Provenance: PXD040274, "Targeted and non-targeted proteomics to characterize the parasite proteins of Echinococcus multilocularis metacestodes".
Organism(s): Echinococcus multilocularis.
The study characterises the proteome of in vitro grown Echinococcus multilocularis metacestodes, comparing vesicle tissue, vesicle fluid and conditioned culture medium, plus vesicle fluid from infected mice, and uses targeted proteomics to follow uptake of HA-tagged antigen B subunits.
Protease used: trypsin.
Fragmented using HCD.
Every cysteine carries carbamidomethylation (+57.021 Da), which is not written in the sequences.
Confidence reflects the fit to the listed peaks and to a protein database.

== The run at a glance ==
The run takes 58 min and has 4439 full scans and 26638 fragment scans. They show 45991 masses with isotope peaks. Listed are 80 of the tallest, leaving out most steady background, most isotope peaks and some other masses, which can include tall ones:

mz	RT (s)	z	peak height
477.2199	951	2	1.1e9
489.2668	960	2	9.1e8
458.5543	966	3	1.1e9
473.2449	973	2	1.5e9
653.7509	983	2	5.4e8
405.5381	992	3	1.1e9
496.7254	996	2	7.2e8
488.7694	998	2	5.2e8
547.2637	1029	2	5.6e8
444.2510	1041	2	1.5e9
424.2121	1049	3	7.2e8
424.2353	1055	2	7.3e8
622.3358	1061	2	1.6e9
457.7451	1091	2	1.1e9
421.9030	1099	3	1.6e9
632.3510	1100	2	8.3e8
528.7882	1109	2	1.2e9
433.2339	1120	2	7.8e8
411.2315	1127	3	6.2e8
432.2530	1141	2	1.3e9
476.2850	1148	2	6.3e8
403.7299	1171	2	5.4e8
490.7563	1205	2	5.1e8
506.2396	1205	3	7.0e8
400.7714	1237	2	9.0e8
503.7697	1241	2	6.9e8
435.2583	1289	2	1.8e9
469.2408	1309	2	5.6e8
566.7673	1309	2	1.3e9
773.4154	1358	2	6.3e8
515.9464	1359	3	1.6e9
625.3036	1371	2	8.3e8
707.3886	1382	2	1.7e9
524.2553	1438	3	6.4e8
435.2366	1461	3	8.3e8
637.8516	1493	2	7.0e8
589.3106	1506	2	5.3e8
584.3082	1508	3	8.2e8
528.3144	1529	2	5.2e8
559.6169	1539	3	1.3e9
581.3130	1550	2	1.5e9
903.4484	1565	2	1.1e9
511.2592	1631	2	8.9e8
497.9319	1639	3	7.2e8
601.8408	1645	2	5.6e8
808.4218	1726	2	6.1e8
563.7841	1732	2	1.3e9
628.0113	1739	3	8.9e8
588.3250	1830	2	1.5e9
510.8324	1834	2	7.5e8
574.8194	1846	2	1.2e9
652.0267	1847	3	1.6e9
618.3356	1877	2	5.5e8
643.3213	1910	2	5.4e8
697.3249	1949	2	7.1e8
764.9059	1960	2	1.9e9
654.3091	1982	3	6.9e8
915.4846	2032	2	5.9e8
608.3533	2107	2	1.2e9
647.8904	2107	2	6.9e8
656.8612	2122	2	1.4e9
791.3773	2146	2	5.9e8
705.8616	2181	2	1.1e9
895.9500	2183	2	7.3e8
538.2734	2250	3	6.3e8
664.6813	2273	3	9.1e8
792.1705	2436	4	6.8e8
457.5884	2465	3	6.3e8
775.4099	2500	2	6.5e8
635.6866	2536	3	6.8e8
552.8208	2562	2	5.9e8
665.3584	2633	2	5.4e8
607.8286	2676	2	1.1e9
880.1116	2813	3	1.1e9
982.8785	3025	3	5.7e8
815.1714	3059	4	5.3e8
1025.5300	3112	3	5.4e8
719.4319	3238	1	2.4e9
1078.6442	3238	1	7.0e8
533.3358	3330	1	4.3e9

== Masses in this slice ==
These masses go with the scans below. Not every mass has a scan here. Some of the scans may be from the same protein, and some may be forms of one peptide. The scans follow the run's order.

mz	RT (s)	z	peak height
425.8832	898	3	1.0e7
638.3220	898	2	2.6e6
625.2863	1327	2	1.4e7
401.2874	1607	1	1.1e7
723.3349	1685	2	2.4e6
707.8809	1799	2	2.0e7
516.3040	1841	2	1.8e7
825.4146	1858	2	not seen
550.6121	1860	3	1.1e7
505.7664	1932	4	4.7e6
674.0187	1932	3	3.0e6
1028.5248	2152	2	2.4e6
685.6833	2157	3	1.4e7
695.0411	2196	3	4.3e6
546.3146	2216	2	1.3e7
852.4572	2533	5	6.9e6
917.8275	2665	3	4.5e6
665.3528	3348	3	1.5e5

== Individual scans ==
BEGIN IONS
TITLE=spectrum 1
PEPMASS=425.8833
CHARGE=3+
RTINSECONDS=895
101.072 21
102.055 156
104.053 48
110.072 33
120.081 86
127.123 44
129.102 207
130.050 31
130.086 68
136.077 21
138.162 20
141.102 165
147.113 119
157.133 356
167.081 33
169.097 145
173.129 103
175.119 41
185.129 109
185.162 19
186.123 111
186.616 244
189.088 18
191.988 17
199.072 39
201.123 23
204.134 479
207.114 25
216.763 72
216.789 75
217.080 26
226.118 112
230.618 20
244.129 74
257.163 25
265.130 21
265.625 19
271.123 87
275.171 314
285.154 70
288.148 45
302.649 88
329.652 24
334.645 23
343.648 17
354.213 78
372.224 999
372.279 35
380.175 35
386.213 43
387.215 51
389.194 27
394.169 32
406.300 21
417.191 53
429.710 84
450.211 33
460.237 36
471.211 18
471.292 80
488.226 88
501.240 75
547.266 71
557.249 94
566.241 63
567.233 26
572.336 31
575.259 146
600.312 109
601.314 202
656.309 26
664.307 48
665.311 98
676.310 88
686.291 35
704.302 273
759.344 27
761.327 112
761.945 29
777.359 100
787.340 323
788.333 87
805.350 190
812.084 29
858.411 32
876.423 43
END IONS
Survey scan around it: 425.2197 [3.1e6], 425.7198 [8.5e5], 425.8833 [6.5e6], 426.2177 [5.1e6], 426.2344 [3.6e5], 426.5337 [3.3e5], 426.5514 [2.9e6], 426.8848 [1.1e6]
Peak annotations:
147.113: y1 +K
204.134: y2 +G
275.171: y3 +A
372.224: y4 +P
186.616: y4++
471.292: y5 +V
572.336: y6 +T
288.148: b2 +MR
417.191: b3 +E
488.226: b4 +A
575.259: b5 +S
704.302: b6 +E
805.350: b7 +T
501.240: b9++ +VP
129.102: y1-H2O
130.086: y1-NH3
186.123: y2-H2O
257.163: y3-H2O
354.213: y4-H2O
271.123: b2-NH3
557.249: b5-H2O
686.291: b6-H2O
343.648: b6-H2O++
787.340: b7-H2O
394.169: b7-H2O++
389.194: a3
460.237: a4
547.266: a5
676.310: a6
777.359: a7
141.102: int PA-CO
169.097: int PA
173.129: int TV-CO
189.088: int SE-CO
199.072: int SE-H2O
201.123: int TV
217.080: int SE
226.118: int PAG
102.055: immonium E
104.053: immonium M
Best candidate: MREASETVPAGK - 0.99
Protein: Glyoxylate reductase/hydroxypyruvate reductase (EmuJ_000332000, A0A068XTE4)

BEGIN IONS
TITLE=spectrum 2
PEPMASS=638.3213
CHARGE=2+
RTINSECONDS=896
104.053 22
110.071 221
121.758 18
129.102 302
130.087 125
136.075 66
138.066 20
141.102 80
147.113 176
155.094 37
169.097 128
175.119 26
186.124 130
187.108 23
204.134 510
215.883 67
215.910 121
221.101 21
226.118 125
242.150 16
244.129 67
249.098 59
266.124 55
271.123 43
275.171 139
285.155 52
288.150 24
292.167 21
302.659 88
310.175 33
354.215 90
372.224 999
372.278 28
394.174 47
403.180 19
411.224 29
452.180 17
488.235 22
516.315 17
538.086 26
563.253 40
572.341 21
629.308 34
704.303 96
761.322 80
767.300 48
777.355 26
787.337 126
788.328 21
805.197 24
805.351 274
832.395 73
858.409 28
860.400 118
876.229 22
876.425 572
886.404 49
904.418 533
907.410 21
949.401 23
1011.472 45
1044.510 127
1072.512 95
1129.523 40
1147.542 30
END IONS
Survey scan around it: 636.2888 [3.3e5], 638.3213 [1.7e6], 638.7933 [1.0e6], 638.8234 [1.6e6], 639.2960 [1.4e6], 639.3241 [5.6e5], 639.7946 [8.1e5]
The same neutral mass as scan 1, in a different charge state and at about the same time. Recurring here: that scan's b2, b6, b7, y1, y2, y3, y4 and y6.
Peak annotations:
147.113: y1 +K
204.134: y2 +G
275.171: y3 +A
372.224: y4 +P
572.341: y6 +TV
288.150: b2 +MR
704.303: b6
805.351: b7 +T
403.180: b7++
904.418: b8 +V
1072.512: b10 +PA
1129.523: b11 +G
129.102: y1-H2O
130.087: y1-NH3
186.124: y2-H2O
187.108: y2-NH3
354.215: y4-H2O
271.123: b2-NH3
787.337: b7-H2O
788.328: b7-NH3
394.174: b7-H2O++
886.404: b8-H2O
777.355: a7
876.425: a8
1044.510: a10
141.102: int PA-CO
169.097: int PA
226.118: int PAG
104.053: immonium M
Best candidate: MREASETVPAGK - 0.99
Protein: Glyoxylate reductase/hydroxypyruvate reductase (EmuJ_000332000, A0A068XTE4)

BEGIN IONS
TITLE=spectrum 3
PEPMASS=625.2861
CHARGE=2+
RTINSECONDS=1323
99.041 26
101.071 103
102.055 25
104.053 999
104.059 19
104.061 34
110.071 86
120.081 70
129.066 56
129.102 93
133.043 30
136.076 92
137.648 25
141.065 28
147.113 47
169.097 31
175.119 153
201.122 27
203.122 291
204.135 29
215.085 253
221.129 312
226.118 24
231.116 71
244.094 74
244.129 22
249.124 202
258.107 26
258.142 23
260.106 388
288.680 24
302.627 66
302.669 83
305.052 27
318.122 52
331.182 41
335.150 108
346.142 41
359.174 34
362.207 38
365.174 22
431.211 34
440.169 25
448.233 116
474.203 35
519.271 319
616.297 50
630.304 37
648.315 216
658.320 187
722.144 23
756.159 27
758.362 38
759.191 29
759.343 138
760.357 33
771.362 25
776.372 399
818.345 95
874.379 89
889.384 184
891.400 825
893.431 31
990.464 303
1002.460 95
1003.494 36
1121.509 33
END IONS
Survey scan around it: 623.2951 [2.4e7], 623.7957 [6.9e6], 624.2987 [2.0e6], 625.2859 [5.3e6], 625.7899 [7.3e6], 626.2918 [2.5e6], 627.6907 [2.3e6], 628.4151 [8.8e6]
Peak annotations:
175.119: y1 +R
335.150: y2 +C
448.233: y3 +L
519.271: y4 +A
648.315: y5 +E
776.372: y6 +Q
891.400: y7 +D
990.464: y8 +V
1121.509: y9 +M
129.066: b2 +GA
260.106: b3 +M
359.174: b4 +V
474.203: b5 +D
318.122: y2-NH3
431.211: y3-NH3
630.304: y5-H2O
758.362: y6-H2O
759.343: y6-NH3
874.379: y7-NH3
101.071: a2
331.182: a4
203.122: int MV-CO
231.116: int MV
244.094: int DQ
258.107: int QE
346.142: int MVD
102.055: immonium E
104.053: immonium M
133.043: immonium C(cam)
Best candidate: GAMVDQEALCR - 0.99
Protein: Glyoxylate reductase/hydroxypyruvate reductase (EmuJ_000332000, A0A068XTE4)

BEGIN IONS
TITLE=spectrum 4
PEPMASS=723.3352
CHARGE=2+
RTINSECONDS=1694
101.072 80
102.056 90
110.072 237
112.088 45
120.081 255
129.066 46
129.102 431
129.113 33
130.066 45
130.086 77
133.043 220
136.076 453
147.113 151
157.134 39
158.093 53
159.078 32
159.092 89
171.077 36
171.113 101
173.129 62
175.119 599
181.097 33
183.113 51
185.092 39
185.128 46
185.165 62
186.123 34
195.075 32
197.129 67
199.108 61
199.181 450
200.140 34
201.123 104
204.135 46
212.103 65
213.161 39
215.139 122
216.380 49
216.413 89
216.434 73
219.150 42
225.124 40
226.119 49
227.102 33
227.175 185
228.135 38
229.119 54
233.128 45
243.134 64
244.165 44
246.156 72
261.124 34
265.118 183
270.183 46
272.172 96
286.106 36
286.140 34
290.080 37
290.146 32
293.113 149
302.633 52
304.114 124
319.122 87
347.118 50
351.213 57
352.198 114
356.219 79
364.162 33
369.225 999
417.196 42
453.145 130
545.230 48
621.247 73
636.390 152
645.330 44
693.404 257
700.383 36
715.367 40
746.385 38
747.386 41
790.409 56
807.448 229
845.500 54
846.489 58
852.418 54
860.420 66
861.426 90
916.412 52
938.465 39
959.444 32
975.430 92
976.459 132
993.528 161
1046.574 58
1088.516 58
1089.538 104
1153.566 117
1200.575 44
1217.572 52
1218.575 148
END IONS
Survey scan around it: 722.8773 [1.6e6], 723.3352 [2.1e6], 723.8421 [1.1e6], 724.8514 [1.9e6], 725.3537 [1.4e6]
Peak annotations:
175.119: y1 +R
272.172: y2 +P
369.225: y3 +P
636.390: y6 +PGI
693.404: y7 +G
807.448: y8 +N
993.528: y9 +W
1153.566: y10 +C
293.113: b2 +YE
453.145: b3 +C
158.093: y1-NH3
351.213: y3-H2O
352.198: y3-NH3
265.118: a2
212.103: int GPG
102.056: immonium E
112.088: immonium R-NH3
129.113: immonium R
133.043: immonium C(cam)
136.076: immonium Y
159.092: immonium W
Best candidate: YECWNGPGIPPR - 0.99
Protein: Glyoxylate reductase/hydroxypyruvate reductase (EmuJ_000332000, A0A068XTE4)

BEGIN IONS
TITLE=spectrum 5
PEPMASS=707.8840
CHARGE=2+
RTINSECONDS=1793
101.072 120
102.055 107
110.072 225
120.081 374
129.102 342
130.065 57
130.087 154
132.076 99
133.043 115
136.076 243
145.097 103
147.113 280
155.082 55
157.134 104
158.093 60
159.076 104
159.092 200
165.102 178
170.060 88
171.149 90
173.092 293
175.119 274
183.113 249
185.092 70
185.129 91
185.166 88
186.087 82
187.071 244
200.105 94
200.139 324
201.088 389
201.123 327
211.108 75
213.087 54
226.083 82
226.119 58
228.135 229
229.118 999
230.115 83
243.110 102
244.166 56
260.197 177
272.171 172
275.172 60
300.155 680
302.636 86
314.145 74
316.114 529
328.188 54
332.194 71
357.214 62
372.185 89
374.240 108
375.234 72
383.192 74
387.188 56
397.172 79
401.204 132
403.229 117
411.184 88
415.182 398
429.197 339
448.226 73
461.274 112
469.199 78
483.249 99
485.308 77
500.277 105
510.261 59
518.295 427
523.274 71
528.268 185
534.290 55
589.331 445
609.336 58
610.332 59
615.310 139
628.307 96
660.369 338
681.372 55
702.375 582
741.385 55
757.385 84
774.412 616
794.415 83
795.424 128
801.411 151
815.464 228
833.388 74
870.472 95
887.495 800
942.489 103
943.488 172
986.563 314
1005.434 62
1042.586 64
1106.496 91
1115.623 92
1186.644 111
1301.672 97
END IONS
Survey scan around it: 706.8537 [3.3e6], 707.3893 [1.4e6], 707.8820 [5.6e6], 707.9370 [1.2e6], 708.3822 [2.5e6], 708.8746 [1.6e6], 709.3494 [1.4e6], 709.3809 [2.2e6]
Peak annotations:
147.113: y1 +K
260.197: y2 +L
374.240: y3 +N
461.274: y4 +S
518.295: y5 +G
589.331: y6 +A
660.369: y7 +A
774.412: y8 +N
887.495: y9 +L
986.563: y10 +V
1186.644: y12 +AE
1301.672: y13 +D
229.118: b2 +ID
300.155: b3 +A
429.197: b4 +E
528.268: b5 +V
129.102: y1-H2O
130.087: y1-NH3
357.214: y3-NH3
757.385: y8-NH3
870.472: y9-NH3
211.108: b2-H2O
411.184: b4-H2O
510.261: b5-H2O
201.123: a2
401.204: a4
158.093: int NA-CO
159.076: int DA-CO
173.092: int AE-CO
186.087: int NA
187.071: int DA
200.105: int AAG
200.139: int LN-CO
201.088: int AE
228.135: int LN
314.145: int NAAG
316.114: int DAE
372.185: int GSNL
415.182: int DAEV
102.055: immonium E
Best candidate: IDAEVLNAAGSNLK - 0.99
Protein: Glyoxylate reductase/hydroxypyruvate reductase (EmuJ_000332000, A0A068XTE4)

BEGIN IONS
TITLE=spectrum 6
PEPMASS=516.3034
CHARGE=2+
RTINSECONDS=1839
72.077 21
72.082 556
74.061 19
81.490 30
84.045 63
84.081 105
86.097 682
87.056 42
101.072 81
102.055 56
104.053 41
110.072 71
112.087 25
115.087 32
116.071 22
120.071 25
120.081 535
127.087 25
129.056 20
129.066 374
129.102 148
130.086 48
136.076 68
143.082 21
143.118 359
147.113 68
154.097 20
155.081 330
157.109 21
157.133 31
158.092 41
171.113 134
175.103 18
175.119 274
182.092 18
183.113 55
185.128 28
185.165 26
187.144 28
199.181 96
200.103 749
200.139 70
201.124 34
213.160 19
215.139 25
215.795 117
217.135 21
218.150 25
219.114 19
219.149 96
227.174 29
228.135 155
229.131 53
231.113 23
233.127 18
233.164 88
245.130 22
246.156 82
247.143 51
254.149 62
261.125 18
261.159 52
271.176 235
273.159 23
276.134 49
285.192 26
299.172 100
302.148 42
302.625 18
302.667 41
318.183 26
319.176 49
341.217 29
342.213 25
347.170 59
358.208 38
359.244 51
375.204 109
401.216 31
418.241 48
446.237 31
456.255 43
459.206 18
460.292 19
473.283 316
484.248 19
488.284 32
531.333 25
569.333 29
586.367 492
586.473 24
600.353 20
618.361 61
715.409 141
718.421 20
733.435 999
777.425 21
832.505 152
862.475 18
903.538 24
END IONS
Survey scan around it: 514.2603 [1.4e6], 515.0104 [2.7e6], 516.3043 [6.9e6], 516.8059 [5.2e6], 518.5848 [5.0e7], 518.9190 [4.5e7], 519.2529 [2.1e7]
Peak annotations:
175.119: y1 +R
246.156: y2 +A
359.244: y3 +I
473.283: y4 +N
586.367: y5 +I
733.435: y6 +F
832.505: y7 +V
903.538: y8 +A
129.066: b2 +AG
200.103: b3 +A
299.172: b4 +V
446.237: b5 +F
157.109: y1-H2O
158.092: y1-NH3
229.131: y2-NH3
342.213: y3-NH3
456.255: y4-NH3
182.092: b3-H2O
101.072: a2
271.176: a4
143.118: int AV-CO
157.133: int IA-CO
171.113: int AV
185.128: int IA
200.139: int IN-CO
219.149: int VF-CO
228.135: int IN
233.164: int FI-CO
247.143: int VF
261.159: int FI
318.183: int AVF
341.217: int INI
375.204: int FIN
488.284: int FINI
72.082: immonium V
86.097: immonium L/I
87.056: immonium N
112.087: immonium R-NH3
120.081: immonium F
Best candidate: AGAVFINIAR - 0.99
Protein: Glyoxylate reductase/hydroxypyruvate reductase (EmuJ_000332000, A0A068XTE4)

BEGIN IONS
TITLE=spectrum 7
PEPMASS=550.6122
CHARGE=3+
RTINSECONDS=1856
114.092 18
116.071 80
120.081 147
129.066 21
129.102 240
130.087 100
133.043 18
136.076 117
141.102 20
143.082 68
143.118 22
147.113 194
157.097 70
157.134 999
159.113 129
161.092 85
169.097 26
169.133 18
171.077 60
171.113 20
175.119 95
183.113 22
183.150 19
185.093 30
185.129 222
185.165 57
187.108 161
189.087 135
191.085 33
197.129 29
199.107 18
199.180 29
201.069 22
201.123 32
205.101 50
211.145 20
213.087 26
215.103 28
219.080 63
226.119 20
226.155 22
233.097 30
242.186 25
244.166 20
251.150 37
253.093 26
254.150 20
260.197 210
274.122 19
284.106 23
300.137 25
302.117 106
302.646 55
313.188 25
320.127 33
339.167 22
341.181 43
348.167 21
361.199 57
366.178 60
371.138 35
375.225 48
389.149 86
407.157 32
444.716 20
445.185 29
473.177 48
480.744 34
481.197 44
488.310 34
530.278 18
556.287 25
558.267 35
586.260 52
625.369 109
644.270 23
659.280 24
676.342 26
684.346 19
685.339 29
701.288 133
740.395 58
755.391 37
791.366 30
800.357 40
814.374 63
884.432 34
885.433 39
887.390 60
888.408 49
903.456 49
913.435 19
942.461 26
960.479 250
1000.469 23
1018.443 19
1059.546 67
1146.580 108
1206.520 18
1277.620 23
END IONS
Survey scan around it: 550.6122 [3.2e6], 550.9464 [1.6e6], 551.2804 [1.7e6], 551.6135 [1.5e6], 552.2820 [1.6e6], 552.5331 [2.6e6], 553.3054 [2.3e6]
Peak annotations:
147.113: y1 +K
260.197: y2 +L
375.225: y3 +D
488.310: y4 +L
625.369: y5 +H
313.188: y5++
740.395: y6 +D
903.456: y7 +Y
960.479: y8 +G
480.744: y8++
1059.546: y9 +V
530.278: y9++
1146.580: y10 +S
1277.620: y11 +M
185.129: b2 +AI
129.102: y1-H2O
130.087: y1-NH3
242.186: y2-H2O
942.461: y8-H2O
254.150: b3-H2O
157.134: a2
244.166: a3
157.097: int VG
159.113: int SV-CO
161.092: int ST-CO
169.097: int SV-H2O
171.077: int ST-H2O
183.113: int IS-H2O
187.108: int SV
189.087: int ST
191.085: int MS-CO
201.069: int MS-H2O
201.123: int IS
205.101: int TM-CO
219.080: int MS
233.097: int TM
251.150: int HL
253.093: int DH
302.117: int STM-H2O
320.127: int STM
366.178: int DHL
407.157: int STMS
473.177: int GYDH
136.076: immonium Y
Best candidate: AISTMSVGYDHLDLK - 0.99
Protein: Glyoxylate reductase/hydroxypyruvate reductase (EmuJ_000332000, A0A068XTE4)

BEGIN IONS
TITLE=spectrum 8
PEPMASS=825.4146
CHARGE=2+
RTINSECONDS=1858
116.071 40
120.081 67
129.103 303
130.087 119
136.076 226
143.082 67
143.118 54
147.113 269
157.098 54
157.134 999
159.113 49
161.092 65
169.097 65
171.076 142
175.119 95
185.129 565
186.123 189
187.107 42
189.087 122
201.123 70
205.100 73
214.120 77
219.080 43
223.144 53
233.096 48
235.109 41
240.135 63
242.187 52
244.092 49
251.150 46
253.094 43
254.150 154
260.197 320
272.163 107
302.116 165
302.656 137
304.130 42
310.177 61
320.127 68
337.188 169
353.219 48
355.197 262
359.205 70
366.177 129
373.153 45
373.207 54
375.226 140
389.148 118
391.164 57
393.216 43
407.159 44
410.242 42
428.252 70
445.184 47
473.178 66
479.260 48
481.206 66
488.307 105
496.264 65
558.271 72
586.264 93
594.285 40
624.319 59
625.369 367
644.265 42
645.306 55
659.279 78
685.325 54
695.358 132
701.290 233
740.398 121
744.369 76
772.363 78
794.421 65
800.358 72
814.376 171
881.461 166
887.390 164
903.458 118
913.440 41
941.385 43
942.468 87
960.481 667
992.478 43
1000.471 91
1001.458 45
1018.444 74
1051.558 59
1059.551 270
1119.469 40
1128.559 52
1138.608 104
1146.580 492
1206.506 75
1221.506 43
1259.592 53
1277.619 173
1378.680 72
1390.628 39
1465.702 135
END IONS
The same neutral mass as scan 7, in a different charge state and at about the same time. The peaks in common include that scan's y4, y5, y6, y7, y8, y9, y10 and y11.
Peak annotations:
147.113: y1 +K
260.197: y2 +L
375.226: y3 +D
488.307: y4 +L
625.369: y5 +H
740.398: y6 +D
903.458: y7 +Y
960.481: y8 +G
1059.551: y9 +V
1146.580: y10 +S
1277.619: y11 +M
1378.680: y12 +T
1465.702: y13 +S
185.129: b2 +AI
272.163: b3 +S
373.207: b4 +T
1390.628: b13
129.103: y1-H2O
130.087: y1-NH3
242.187: y2-H2O
942.468: y8-H2O
1128.559: y10-H2O
254.150: b3-H2O
355.197: b4-H2O
157.134: a2
157.098: int VG
159.113: int SV-CO
161.092: int ST-CO
169.097: int SV-H2O
171.076: int ST-H2O
187.107: int SV
189.087: int ST
201.123: int IS
205.100: int TM-CO
219.080: int MS
233.096: int TM
251.150: int HL
253.094: int DH
302.116: int STM-H2O
320.127: int STM
366.177: int DHL
407.159: int STMS
473.178: int GYDH
479.260: int HLDL
481.206: int DHLD
136.076: immonium Y
Best candidate: AISTMSVGYDHLDLK - 0.99
Protein: Glyoxylate reductase/hydroxypyruvate reductase (EmuJ_000332000, A0A068XTE4)

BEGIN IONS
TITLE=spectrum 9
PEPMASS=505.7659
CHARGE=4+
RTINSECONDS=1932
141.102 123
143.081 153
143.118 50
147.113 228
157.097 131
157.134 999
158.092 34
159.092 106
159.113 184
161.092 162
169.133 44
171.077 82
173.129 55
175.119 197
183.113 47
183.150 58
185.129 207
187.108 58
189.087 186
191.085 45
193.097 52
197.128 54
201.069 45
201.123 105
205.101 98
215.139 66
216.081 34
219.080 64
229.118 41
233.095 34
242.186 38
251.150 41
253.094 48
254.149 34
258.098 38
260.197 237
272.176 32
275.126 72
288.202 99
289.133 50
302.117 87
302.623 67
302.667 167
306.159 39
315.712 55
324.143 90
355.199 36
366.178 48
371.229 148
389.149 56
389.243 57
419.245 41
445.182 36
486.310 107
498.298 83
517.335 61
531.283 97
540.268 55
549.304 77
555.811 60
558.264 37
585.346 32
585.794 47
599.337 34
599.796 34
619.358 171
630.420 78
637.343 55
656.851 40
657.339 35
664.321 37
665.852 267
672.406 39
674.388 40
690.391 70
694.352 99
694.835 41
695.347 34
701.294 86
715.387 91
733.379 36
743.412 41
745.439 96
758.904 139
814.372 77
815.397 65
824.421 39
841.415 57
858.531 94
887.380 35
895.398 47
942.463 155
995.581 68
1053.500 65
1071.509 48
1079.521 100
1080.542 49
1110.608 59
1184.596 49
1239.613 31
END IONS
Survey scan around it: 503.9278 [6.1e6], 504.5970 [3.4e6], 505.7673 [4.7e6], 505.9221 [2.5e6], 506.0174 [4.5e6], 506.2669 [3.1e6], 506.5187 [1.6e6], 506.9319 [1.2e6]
Compared with scan 7, the neutral mass is about 370.22 Da heavier. Shared peaks include scan 7's b2, y1 and y2. Shifted by that mass, divided by the ion's charge: that scan's y3 to 745.439 (y6 here), y4 to 858.531 (y7 here), y5 to 995.581 (y8 here), y5++ to 498.298 (y8++ here), y6 to 1110.608 (y9 here).
Peak annotations:
147.113: y1 +K
260.197: y2 +I
389.243: y3 +E
517.335: y4 +K
630.420: y5 +L
315.712: y5++
745.439: y6 +D
858.531: y7 +L
995.581: y8 +H
498.298: y8++
1110.608: y9 +D
555.811: y9++
637.343: y10++ +Y
665.852: y11++ +G
715.387: y12++ +V
758.904: y13++ +S
824.421: y14++ +M
185.129: b2 +AI
242.186: y2-H2O
371.229: y3-H2O
656.851: y11-H2O++
657.339: y11-NH3++
254.149: b3-H2O
355.199: b4-H2O
157.134: a2
366.178: int DHL
Best candidate: AISTMSVGYDHLDLKEIK - 0.99
Protein: Glyoxylate reductase/hydroxypyruvate reductase (EmuJ_000332000, A0A068XTE4)
Likely also present: YKGSLDCALSIMR/3 at m/z 505.26, with y1 175.119, y2 306.159, y3 419.245, b5 549.304, y5 619.358, b8 895.398

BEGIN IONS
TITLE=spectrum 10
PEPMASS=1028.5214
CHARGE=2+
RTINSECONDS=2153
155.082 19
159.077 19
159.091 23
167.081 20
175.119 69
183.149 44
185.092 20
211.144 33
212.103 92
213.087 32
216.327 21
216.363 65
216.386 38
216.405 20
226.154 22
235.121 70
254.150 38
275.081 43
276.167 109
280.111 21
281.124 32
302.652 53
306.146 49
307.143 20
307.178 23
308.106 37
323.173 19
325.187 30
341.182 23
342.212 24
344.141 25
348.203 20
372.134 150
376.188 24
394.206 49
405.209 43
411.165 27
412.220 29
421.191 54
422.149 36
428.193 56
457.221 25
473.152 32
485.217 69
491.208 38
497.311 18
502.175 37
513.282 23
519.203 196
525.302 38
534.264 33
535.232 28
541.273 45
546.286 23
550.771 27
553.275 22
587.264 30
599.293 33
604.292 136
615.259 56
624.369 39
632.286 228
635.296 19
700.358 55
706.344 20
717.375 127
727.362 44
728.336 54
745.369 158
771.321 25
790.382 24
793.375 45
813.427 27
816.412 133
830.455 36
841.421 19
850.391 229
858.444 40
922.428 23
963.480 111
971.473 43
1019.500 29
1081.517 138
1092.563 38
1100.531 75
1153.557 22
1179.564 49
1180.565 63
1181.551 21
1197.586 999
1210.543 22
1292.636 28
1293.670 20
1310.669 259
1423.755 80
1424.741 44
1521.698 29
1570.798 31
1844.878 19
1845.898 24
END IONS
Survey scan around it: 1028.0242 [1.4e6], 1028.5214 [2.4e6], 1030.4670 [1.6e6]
Peak annotations:
175.119: y1 +R
276.167: y2 +T
405.209: y3 +E
635.296: y5 +TE
706.344: y6 +A
793.375: y7 +S
850.391: y8 +G
963.480: y9 +I
1100.531: y10 +H
550.771: y10++
1197.586: y11 +P
599.293: y11++
1310.669: y12 +L
1423.755: y13 +I
1844.878: y16 +NCF
971.473: y17++ +P
211.144: b2 +LP
325.187: b3 +N
485.217: b4 +C
632.286: b5 +F
745.369: b6 +I
858.444: b7 +L
1092.563: b9 +PH
1179.564: y11-H2O
1180.565: y11-NH3
307.178: b3-H2O
615.259: b5-NH3
727.362: b6-H2O
728.336: b6-NH3
841.421: b7-NH3
183.149: a2
457.221: a4
604.292: a5
717.375: a6
830.455: a7
1019.500: precursor-NH3++
159.077: int SA
212.103: int PN
235.121: int PH
275.081: int NC
280.111: int CF-CO
308.106: int CF
348.203: int LPH
372.134: int PNC
421.191: int CFI
422.149: int NCF
519.203: int PNCF
535.232: int NCFI
Best candidate: LPNCFILPHIGSATEETR at M+1 - 0.99
Protein: Glyoxylate reductase/hydroxypyruvate reductase (EmuJ_000332000, A0A068XTE4)

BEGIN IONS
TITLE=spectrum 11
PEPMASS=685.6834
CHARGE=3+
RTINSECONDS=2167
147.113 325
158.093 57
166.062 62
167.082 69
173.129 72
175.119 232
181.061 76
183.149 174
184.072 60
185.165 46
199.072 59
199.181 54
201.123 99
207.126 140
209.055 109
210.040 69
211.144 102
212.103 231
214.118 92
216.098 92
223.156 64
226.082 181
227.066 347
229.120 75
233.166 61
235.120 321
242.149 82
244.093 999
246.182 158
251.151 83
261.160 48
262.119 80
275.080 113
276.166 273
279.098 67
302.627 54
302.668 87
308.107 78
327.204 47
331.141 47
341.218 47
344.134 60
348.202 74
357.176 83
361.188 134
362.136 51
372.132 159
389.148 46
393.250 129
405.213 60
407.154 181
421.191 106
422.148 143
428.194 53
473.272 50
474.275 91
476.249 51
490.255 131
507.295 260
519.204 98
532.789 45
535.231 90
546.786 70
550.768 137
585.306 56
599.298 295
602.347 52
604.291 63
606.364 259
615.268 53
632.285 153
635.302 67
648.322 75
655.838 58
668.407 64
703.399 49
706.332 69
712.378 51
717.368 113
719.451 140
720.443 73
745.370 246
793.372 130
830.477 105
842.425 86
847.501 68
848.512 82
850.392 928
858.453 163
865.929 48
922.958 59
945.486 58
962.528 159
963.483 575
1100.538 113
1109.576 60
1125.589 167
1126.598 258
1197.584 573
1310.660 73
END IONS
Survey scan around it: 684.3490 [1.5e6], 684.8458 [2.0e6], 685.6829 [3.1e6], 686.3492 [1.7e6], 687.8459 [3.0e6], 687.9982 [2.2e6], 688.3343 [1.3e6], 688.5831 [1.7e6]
Peak annotations:
175.119: y1 +R
276.166: y2 +T
405.213: y3 +E
635.302: y5 +TE
706.332: y6 +A
793.372: y7 +S
850.392: y8 +G
963.483: y9 +I
1100.538: y10 +H
550.768: y10++
1197.584: y11 +P
599.298: y11++
1310.660: y12 +L
655.838: y12++
712.378: y13++ +I
865.929: y15++ +CF
922.958: y16++ +N
211.144: b2 +LP
632.285: b5 +NCF
745.370: b6 +I
858.453: b7 +L
546.786: b9++ +PH
158.093: y1-NH3
615.268: b5-NH3
183.149: a2
604.291: a5
216.098: int GSA
348.202: int LPH
372.132: int PNC
421.191: int CFI
422.148: int NCF
519.204: int PNCF
535.231: int NCFI
Best candidate: LPNCFILPHIGSATEETR - 0.99
Protein: Glyoxylate reductase/hydroxypyruvate reductase (EmuJ_000332000, A0A068XTE4)

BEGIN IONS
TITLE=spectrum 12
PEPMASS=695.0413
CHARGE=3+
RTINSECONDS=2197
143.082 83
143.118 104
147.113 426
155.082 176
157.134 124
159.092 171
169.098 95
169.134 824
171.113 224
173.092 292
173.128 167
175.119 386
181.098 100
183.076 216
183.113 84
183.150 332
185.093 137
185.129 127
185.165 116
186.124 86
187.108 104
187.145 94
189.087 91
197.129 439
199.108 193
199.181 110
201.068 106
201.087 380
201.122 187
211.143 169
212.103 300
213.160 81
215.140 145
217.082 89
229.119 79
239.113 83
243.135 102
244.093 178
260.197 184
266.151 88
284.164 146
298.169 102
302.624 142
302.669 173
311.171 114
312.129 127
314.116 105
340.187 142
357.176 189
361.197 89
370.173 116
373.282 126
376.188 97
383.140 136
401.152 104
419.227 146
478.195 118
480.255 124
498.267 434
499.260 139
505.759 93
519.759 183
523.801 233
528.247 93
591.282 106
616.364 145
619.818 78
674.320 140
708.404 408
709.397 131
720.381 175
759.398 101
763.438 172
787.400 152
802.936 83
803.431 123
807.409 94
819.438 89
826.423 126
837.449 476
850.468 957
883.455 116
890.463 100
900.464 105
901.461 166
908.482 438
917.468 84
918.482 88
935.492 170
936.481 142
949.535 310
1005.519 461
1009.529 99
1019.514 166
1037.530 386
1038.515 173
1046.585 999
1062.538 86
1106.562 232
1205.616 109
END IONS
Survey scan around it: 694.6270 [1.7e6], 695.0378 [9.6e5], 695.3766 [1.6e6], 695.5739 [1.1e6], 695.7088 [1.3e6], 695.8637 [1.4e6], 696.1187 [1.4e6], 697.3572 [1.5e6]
Peak annotations:
147.113: y1 +K
260.197: y2 +L
373.282: y3 +L
187.145: y3++
616.364: y5 +NE
763.438: y6 +F
850.468: y7 +S
949.535: y8 +V
1046.585: y9 +P
523.801: y9++
498.267: b5
298.169: b6++ +P
708.404: b7 +I
837.449: b8 +E
419.227: b8++
908.482: b9 +A
1037.530: b10 +E
480.255: b5-H2O
819.438: b8-H2O
890.463: b9-H2O
1019.514: b10-H2O
1009.529: a10
340.187: int PIE
357.176: int NEL
370.173: int PNGT
478.195: int SFNE
674.320: int PVSFNE
Best candidate: KPNGTPIEAEPVSFNELLK - 0.99
Protein: Glyoxylate reductase/hydroxypyruvate reductase (EmuJ_000332000, A0A068XTE4)

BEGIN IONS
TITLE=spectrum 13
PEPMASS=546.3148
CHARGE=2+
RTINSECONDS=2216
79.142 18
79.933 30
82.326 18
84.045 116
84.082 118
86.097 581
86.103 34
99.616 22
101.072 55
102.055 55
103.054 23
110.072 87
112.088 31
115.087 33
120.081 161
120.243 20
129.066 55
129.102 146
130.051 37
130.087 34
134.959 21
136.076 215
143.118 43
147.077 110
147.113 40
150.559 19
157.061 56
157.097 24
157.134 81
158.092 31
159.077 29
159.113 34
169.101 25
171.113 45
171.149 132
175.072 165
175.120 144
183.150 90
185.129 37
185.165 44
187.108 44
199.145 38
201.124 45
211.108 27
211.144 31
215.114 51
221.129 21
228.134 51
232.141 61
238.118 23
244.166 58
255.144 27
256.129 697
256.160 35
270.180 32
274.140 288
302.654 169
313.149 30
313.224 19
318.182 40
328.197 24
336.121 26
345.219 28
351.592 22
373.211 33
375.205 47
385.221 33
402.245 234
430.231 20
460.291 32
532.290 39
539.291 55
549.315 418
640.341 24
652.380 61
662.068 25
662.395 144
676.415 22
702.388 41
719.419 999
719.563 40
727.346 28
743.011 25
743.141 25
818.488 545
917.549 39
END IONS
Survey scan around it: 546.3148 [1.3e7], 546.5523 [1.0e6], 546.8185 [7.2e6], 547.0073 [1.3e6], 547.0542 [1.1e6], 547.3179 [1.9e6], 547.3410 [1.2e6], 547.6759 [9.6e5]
Peak annotations:
175.120: y1 +R
232.141: y2 +G
345.219: y3 +L
402.245: y4 +G
549.315: y5 +F
662.395: y6 +I
719.419: y7 +G
818.488: y8 +V
917.549: y9 +V
175.072: b2 +SS
274.140: b3 +V
373.211: b4 +V
430.231: b5 +G
158.092: y1-NH3
215.114: y2-NH3
328.197: y3-NH3
385.221: y4-NH3
532.290: y5-NH3
702.388: y7-NH3
157.061: b2-H2O
256.129: b3-H2O
147.077: a2
129.102: int VG-CO
143.118: int GI-CO
157.097: int VG
159.113: int SV-CO
171.113: int GI
171.149: int VV-CO
187.108: int SV
199.145: int VV
228.134: int GLG
270.180: int VGI
318.182: int GIF
375.205: int GIFG
86.097: immonium L/I
112.088: immonium R-NH3
120.081: immonium F
Best candidate: SSVVGIFGLGR - 0.99
Protein: Glyoxylate reductase/hydroxypyruvate reductase (EmuJ_000332000, A0A068XTE4)

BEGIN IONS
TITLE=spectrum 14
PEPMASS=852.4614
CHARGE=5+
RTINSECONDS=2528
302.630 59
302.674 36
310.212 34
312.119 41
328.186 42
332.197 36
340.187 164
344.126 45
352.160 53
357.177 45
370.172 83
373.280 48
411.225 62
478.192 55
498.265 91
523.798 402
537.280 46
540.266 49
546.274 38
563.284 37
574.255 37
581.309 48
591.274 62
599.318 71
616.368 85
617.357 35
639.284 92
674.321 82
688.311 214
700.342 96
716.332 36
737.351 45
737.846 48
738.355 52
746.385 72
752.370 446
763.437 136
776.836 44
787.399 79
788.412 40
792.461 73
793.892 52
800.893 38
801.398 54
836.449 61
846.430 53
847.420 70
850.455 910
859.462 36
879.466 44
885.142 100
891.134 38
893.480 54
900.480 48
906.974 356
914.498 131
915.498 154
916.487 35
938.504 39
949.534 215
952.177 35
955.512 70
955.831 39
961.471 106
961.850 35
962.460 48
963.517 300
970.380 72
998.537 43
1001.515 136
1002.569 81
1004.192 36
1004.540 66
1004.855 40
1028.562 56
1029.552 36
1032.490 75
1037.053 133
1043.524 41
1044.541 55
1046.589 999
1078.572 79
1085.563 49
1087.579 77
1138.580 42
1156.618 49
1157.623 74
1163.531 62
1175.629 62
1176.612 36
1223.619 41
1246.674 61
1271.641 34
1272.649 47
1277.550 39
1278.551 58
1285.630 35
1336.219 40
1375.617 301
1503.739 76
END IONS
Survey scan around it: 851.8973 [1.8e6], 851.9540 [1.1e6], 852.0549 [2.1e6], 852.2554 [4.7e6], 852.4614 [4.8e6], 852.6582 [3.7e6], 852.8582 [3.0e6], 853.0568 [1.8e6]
Peak annotations:
373.280: y3 +LLK
616.368: y5 +NE
763.437: y6 +F
850.455: y7 +S
949.534: y8 +V
1046.589: y9 +P
523.798: y9++
1175.629: y10 +E
1246.674: y11 +A
1001.515: b9
1503.739: b14
752.370: b14++
800.893: b15++ +P
906.974: b17++ +VL
963.517: b18++ +L
1037.053: b19++ +F
1087.579: b20++ +T
1336.219: b25++
891.134: b25+++
1004.192: b28+++ +PIE
1028.562: y9-H2O
1029.552: y9-NH3
1157.623: y10-H2O
1138.580: b11-NH3
1078.572: b20-H2O++
310.212: int PVL
340.187: int PIE
357.177: int NEL
370.172: int PNGT
411.225: int PIEA
478.192: int SFNE
540.266: int PIEAE
801.398: b15++ M+1
Best candidate: IIYSSSGHRPGGYQPVLLFTKPNGTPIEAEPVSFNELLK at M+2 - 0.70; alternatively IIYSSSGHRPGGYQPVLLFTKPN(+0.98)GTPIEAEPVSFNELLK at M+1 - 0.15
Protein: Glyoxylate reductase/hydroxypyruvate reductase (EmuJ_000332000, A0A068XTE4)

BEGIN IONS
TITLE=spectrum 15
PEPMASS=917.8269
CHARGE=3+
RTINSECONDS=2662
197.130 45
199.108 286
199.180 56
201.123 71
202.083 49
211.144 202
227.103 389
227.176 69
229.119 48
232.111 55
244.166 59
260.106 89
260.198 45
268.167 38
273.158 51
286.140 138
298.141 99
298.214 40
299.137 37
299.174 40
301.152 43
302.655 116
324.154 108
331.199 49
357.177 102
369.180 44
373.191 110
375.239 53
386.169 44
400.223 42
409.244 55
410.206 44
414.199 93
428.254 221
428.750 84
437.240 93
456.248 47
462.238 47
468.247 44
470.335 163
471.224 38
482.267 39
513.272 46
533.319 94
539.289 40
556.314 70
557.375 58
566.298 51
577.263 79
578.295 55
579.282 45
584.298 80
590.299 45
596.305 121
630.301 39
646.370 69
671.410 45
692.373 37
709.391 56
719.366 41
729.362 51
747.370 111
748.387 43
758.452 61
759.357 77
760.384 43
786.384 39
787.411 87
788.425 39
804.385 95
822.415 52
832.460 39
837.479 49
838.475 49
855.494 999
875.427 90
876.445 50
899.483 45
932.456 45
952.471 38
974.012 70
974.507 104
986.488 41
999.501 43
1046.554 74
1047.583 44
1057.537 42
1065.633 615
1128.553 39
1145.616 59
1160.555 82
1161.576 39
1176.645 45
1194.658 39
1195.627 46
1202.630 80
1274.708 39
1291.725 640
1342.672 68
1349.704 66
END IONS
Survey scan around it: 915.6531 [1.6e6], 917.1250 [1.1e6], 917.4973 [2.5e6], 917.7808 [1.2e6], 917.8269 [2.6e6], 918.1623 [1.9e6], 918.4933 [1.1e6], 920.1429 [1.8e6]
Peak annotations:
260.198: y2 +LK
470.335: y4 +PL
557.375: y5 +S
671.410: y6 +N
758.452: y7 +S
855.494: y8 +P
428.254: y8++
1065.633: y10 +PL
533.319: y10++
1194.658: y11 +E
1291.725: y12 +P
646.370: y12++
286.140: b3 +GVE
357.177: b4 +A
414.199: b5 +G
471.224: b6 +G
584.298: b7 +L
747.370: b8 +Y
804.385: b9 +G
875.427: b10 +A
932.456: b11 +G
1160.555: b13 +LD
837.479: y8-H2O
838.475: y8-NH3
1176.645: y11-H2O
1274.708: y12-NH3
566.298: b7-H2O
729.362: b8-H2O
786.384: b9-H2O
1342.672: b15-H2O
197.130: int VP
199.108: int PE-CO
199.180: int LL-CO
201.123: int VT
202.083: int SN
211.144: int PL
227.103: int PE
227.176: int LL
229.119: int VE
299.137: int PSN
299.174: int AGGL
324.154: int PEP
386.169: int PSNS
437.240: int PEPL
596.305: int PLPSNS
Best candidate: GVEAGGLYGAGLDVTVPEPLPSNSPLLK at M+1 - 0.99
Protein: Glyoxylate reductase/hydroxypyruvate reductase (EmuJ_000332000, A0A068XTE4)

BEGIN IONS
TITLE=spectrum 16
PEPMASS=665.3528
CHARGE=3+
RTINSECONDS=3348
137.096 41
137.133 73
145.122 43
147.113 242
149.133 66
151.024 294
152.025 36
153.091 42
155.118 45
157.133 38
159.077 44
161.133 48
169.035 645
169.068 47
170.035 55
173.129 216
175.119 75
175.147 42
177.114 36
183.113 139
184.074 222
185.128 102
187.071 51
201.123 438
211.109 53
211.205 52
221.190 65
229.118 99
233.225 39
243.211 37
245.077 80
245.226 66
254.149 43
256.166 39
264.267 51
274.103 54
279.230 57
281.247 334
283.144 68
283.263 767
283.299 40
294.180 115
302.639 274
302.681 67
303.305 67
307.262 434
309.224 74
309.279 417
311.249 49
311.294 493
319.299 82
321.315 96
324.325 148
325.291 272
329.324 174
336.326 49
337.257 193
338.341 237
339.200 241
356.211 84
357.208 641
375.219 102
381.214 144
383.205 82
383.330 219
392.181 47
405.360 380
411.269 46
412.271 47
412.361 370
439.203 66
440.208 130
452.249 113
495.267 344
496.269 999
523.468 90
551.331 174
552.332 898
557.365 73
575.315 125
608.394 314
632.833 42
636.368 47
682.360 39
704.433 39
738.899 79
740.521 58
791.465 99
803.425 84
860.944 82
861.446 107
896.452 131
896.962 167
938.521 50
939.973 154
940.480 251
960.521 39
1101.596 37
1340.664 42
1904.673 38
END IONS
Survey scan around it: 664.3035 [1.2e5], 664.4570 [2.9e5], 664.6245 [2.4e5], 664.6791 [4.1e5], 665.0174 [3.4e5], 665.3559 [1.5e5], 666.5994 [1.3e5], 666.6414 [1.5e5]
Peak annotations: no ion series assigned
Best candidate: none found

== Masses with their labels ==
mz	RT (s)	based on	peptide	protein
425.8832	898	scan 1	MREASETVPAGK	Glyoxylate reductase/hydroxypyruvate reductase (A0A068XTE4)
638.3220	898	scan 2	MREASETVPAGK	Glyoxylate reductase/hydroxypyruvate reductase (A0A068XTE4)
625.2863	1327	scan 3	GAMVDQEALCR	Glyoxylate reductase/hydroxypyruvate reductase (A0A068XTE4)
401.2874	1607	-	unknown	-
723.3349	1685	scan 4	YECWNGPGIPPR	Glyoxylate reductase/hydroxypyruvate reductase (A0A068XTE4)
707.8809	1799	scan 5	IDAEVLNAAGSNLK	Glyoxylate reductase/hydroxypyruvate reductase (A0A068XTE4)
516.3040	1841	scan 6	AGAVFINIAR	Glyoxylate reductase/hydroxypyruvate reductase (A0A068XTE4)
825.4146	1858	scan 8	AISTMSVGYDHLDLK	Glyoxylate reductase/hydroxypyruvate reductase (A0A068XTE4)
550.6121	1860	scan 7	AISTMSVGYDHLDLK	Glyoxylate reductase/hydroxypyruvate reductase (A0A068XTE4)
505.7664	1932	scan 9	AISTMSVGYDHLDLKEIK	Glyoxylate reductase/hydroxypyruvate reductase (A0A068XTE4)
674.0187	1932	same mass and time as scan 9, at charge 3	AISTMSVGYDHLDLKEIK	Glyoxylate reductase/hydroxypyruvate reductase (A0A068XTE4)
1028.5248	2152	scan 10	LPNCFILPHIGSATEETR at M+1	Glyoxylate reductase/hydroxypyruvate reductase (A0A068XTE4)
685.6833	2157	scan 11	LPNCFILPHIGSATEETR	Glyoxylate reductase/hydroxypyruvate reductase (A0A068XTE4)
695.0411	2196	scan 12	KPNGTPIEAEPVSFNELLK	Glyoxylate reductase/hydroxypyruvate reductase (A0A068XTE4)
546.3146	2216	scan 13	SSVVGIFGLGR	Glyoxylate reductase/hydroxypyruvate reductase (A0A068XTE4)
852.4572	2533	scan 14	IIYSSSGHRPGGYQPVLLFTKPNGTPIEAEPVSFNELLK at M+2 (uncertain)	Glyoxylate reductase/hydroxypyruvate reductase (A0A068XTE4)
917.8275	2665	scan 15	GVEAGGLYGAGLDVTVPEPLPSNSPLLK at M+1	Glyoxylate reductase/hydroxypyruvate reductase (A0A068XTE4)
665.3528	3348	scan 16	unknown	-

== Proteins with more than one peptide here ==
- Scans 1, 2, 3, 4, 5, 6, 7, 8, 9, 10, 11, 12, 13, 14 and 15: 12 peptides of Glyoxylate reductase/hydroxypyruvate reductase (EmuJ_000332000, A0A068XTE4). These scans cover residues 25-36, 57-88, 120-131, 147-157, 174-212, 241-261 and 266-311 of its 339 residues.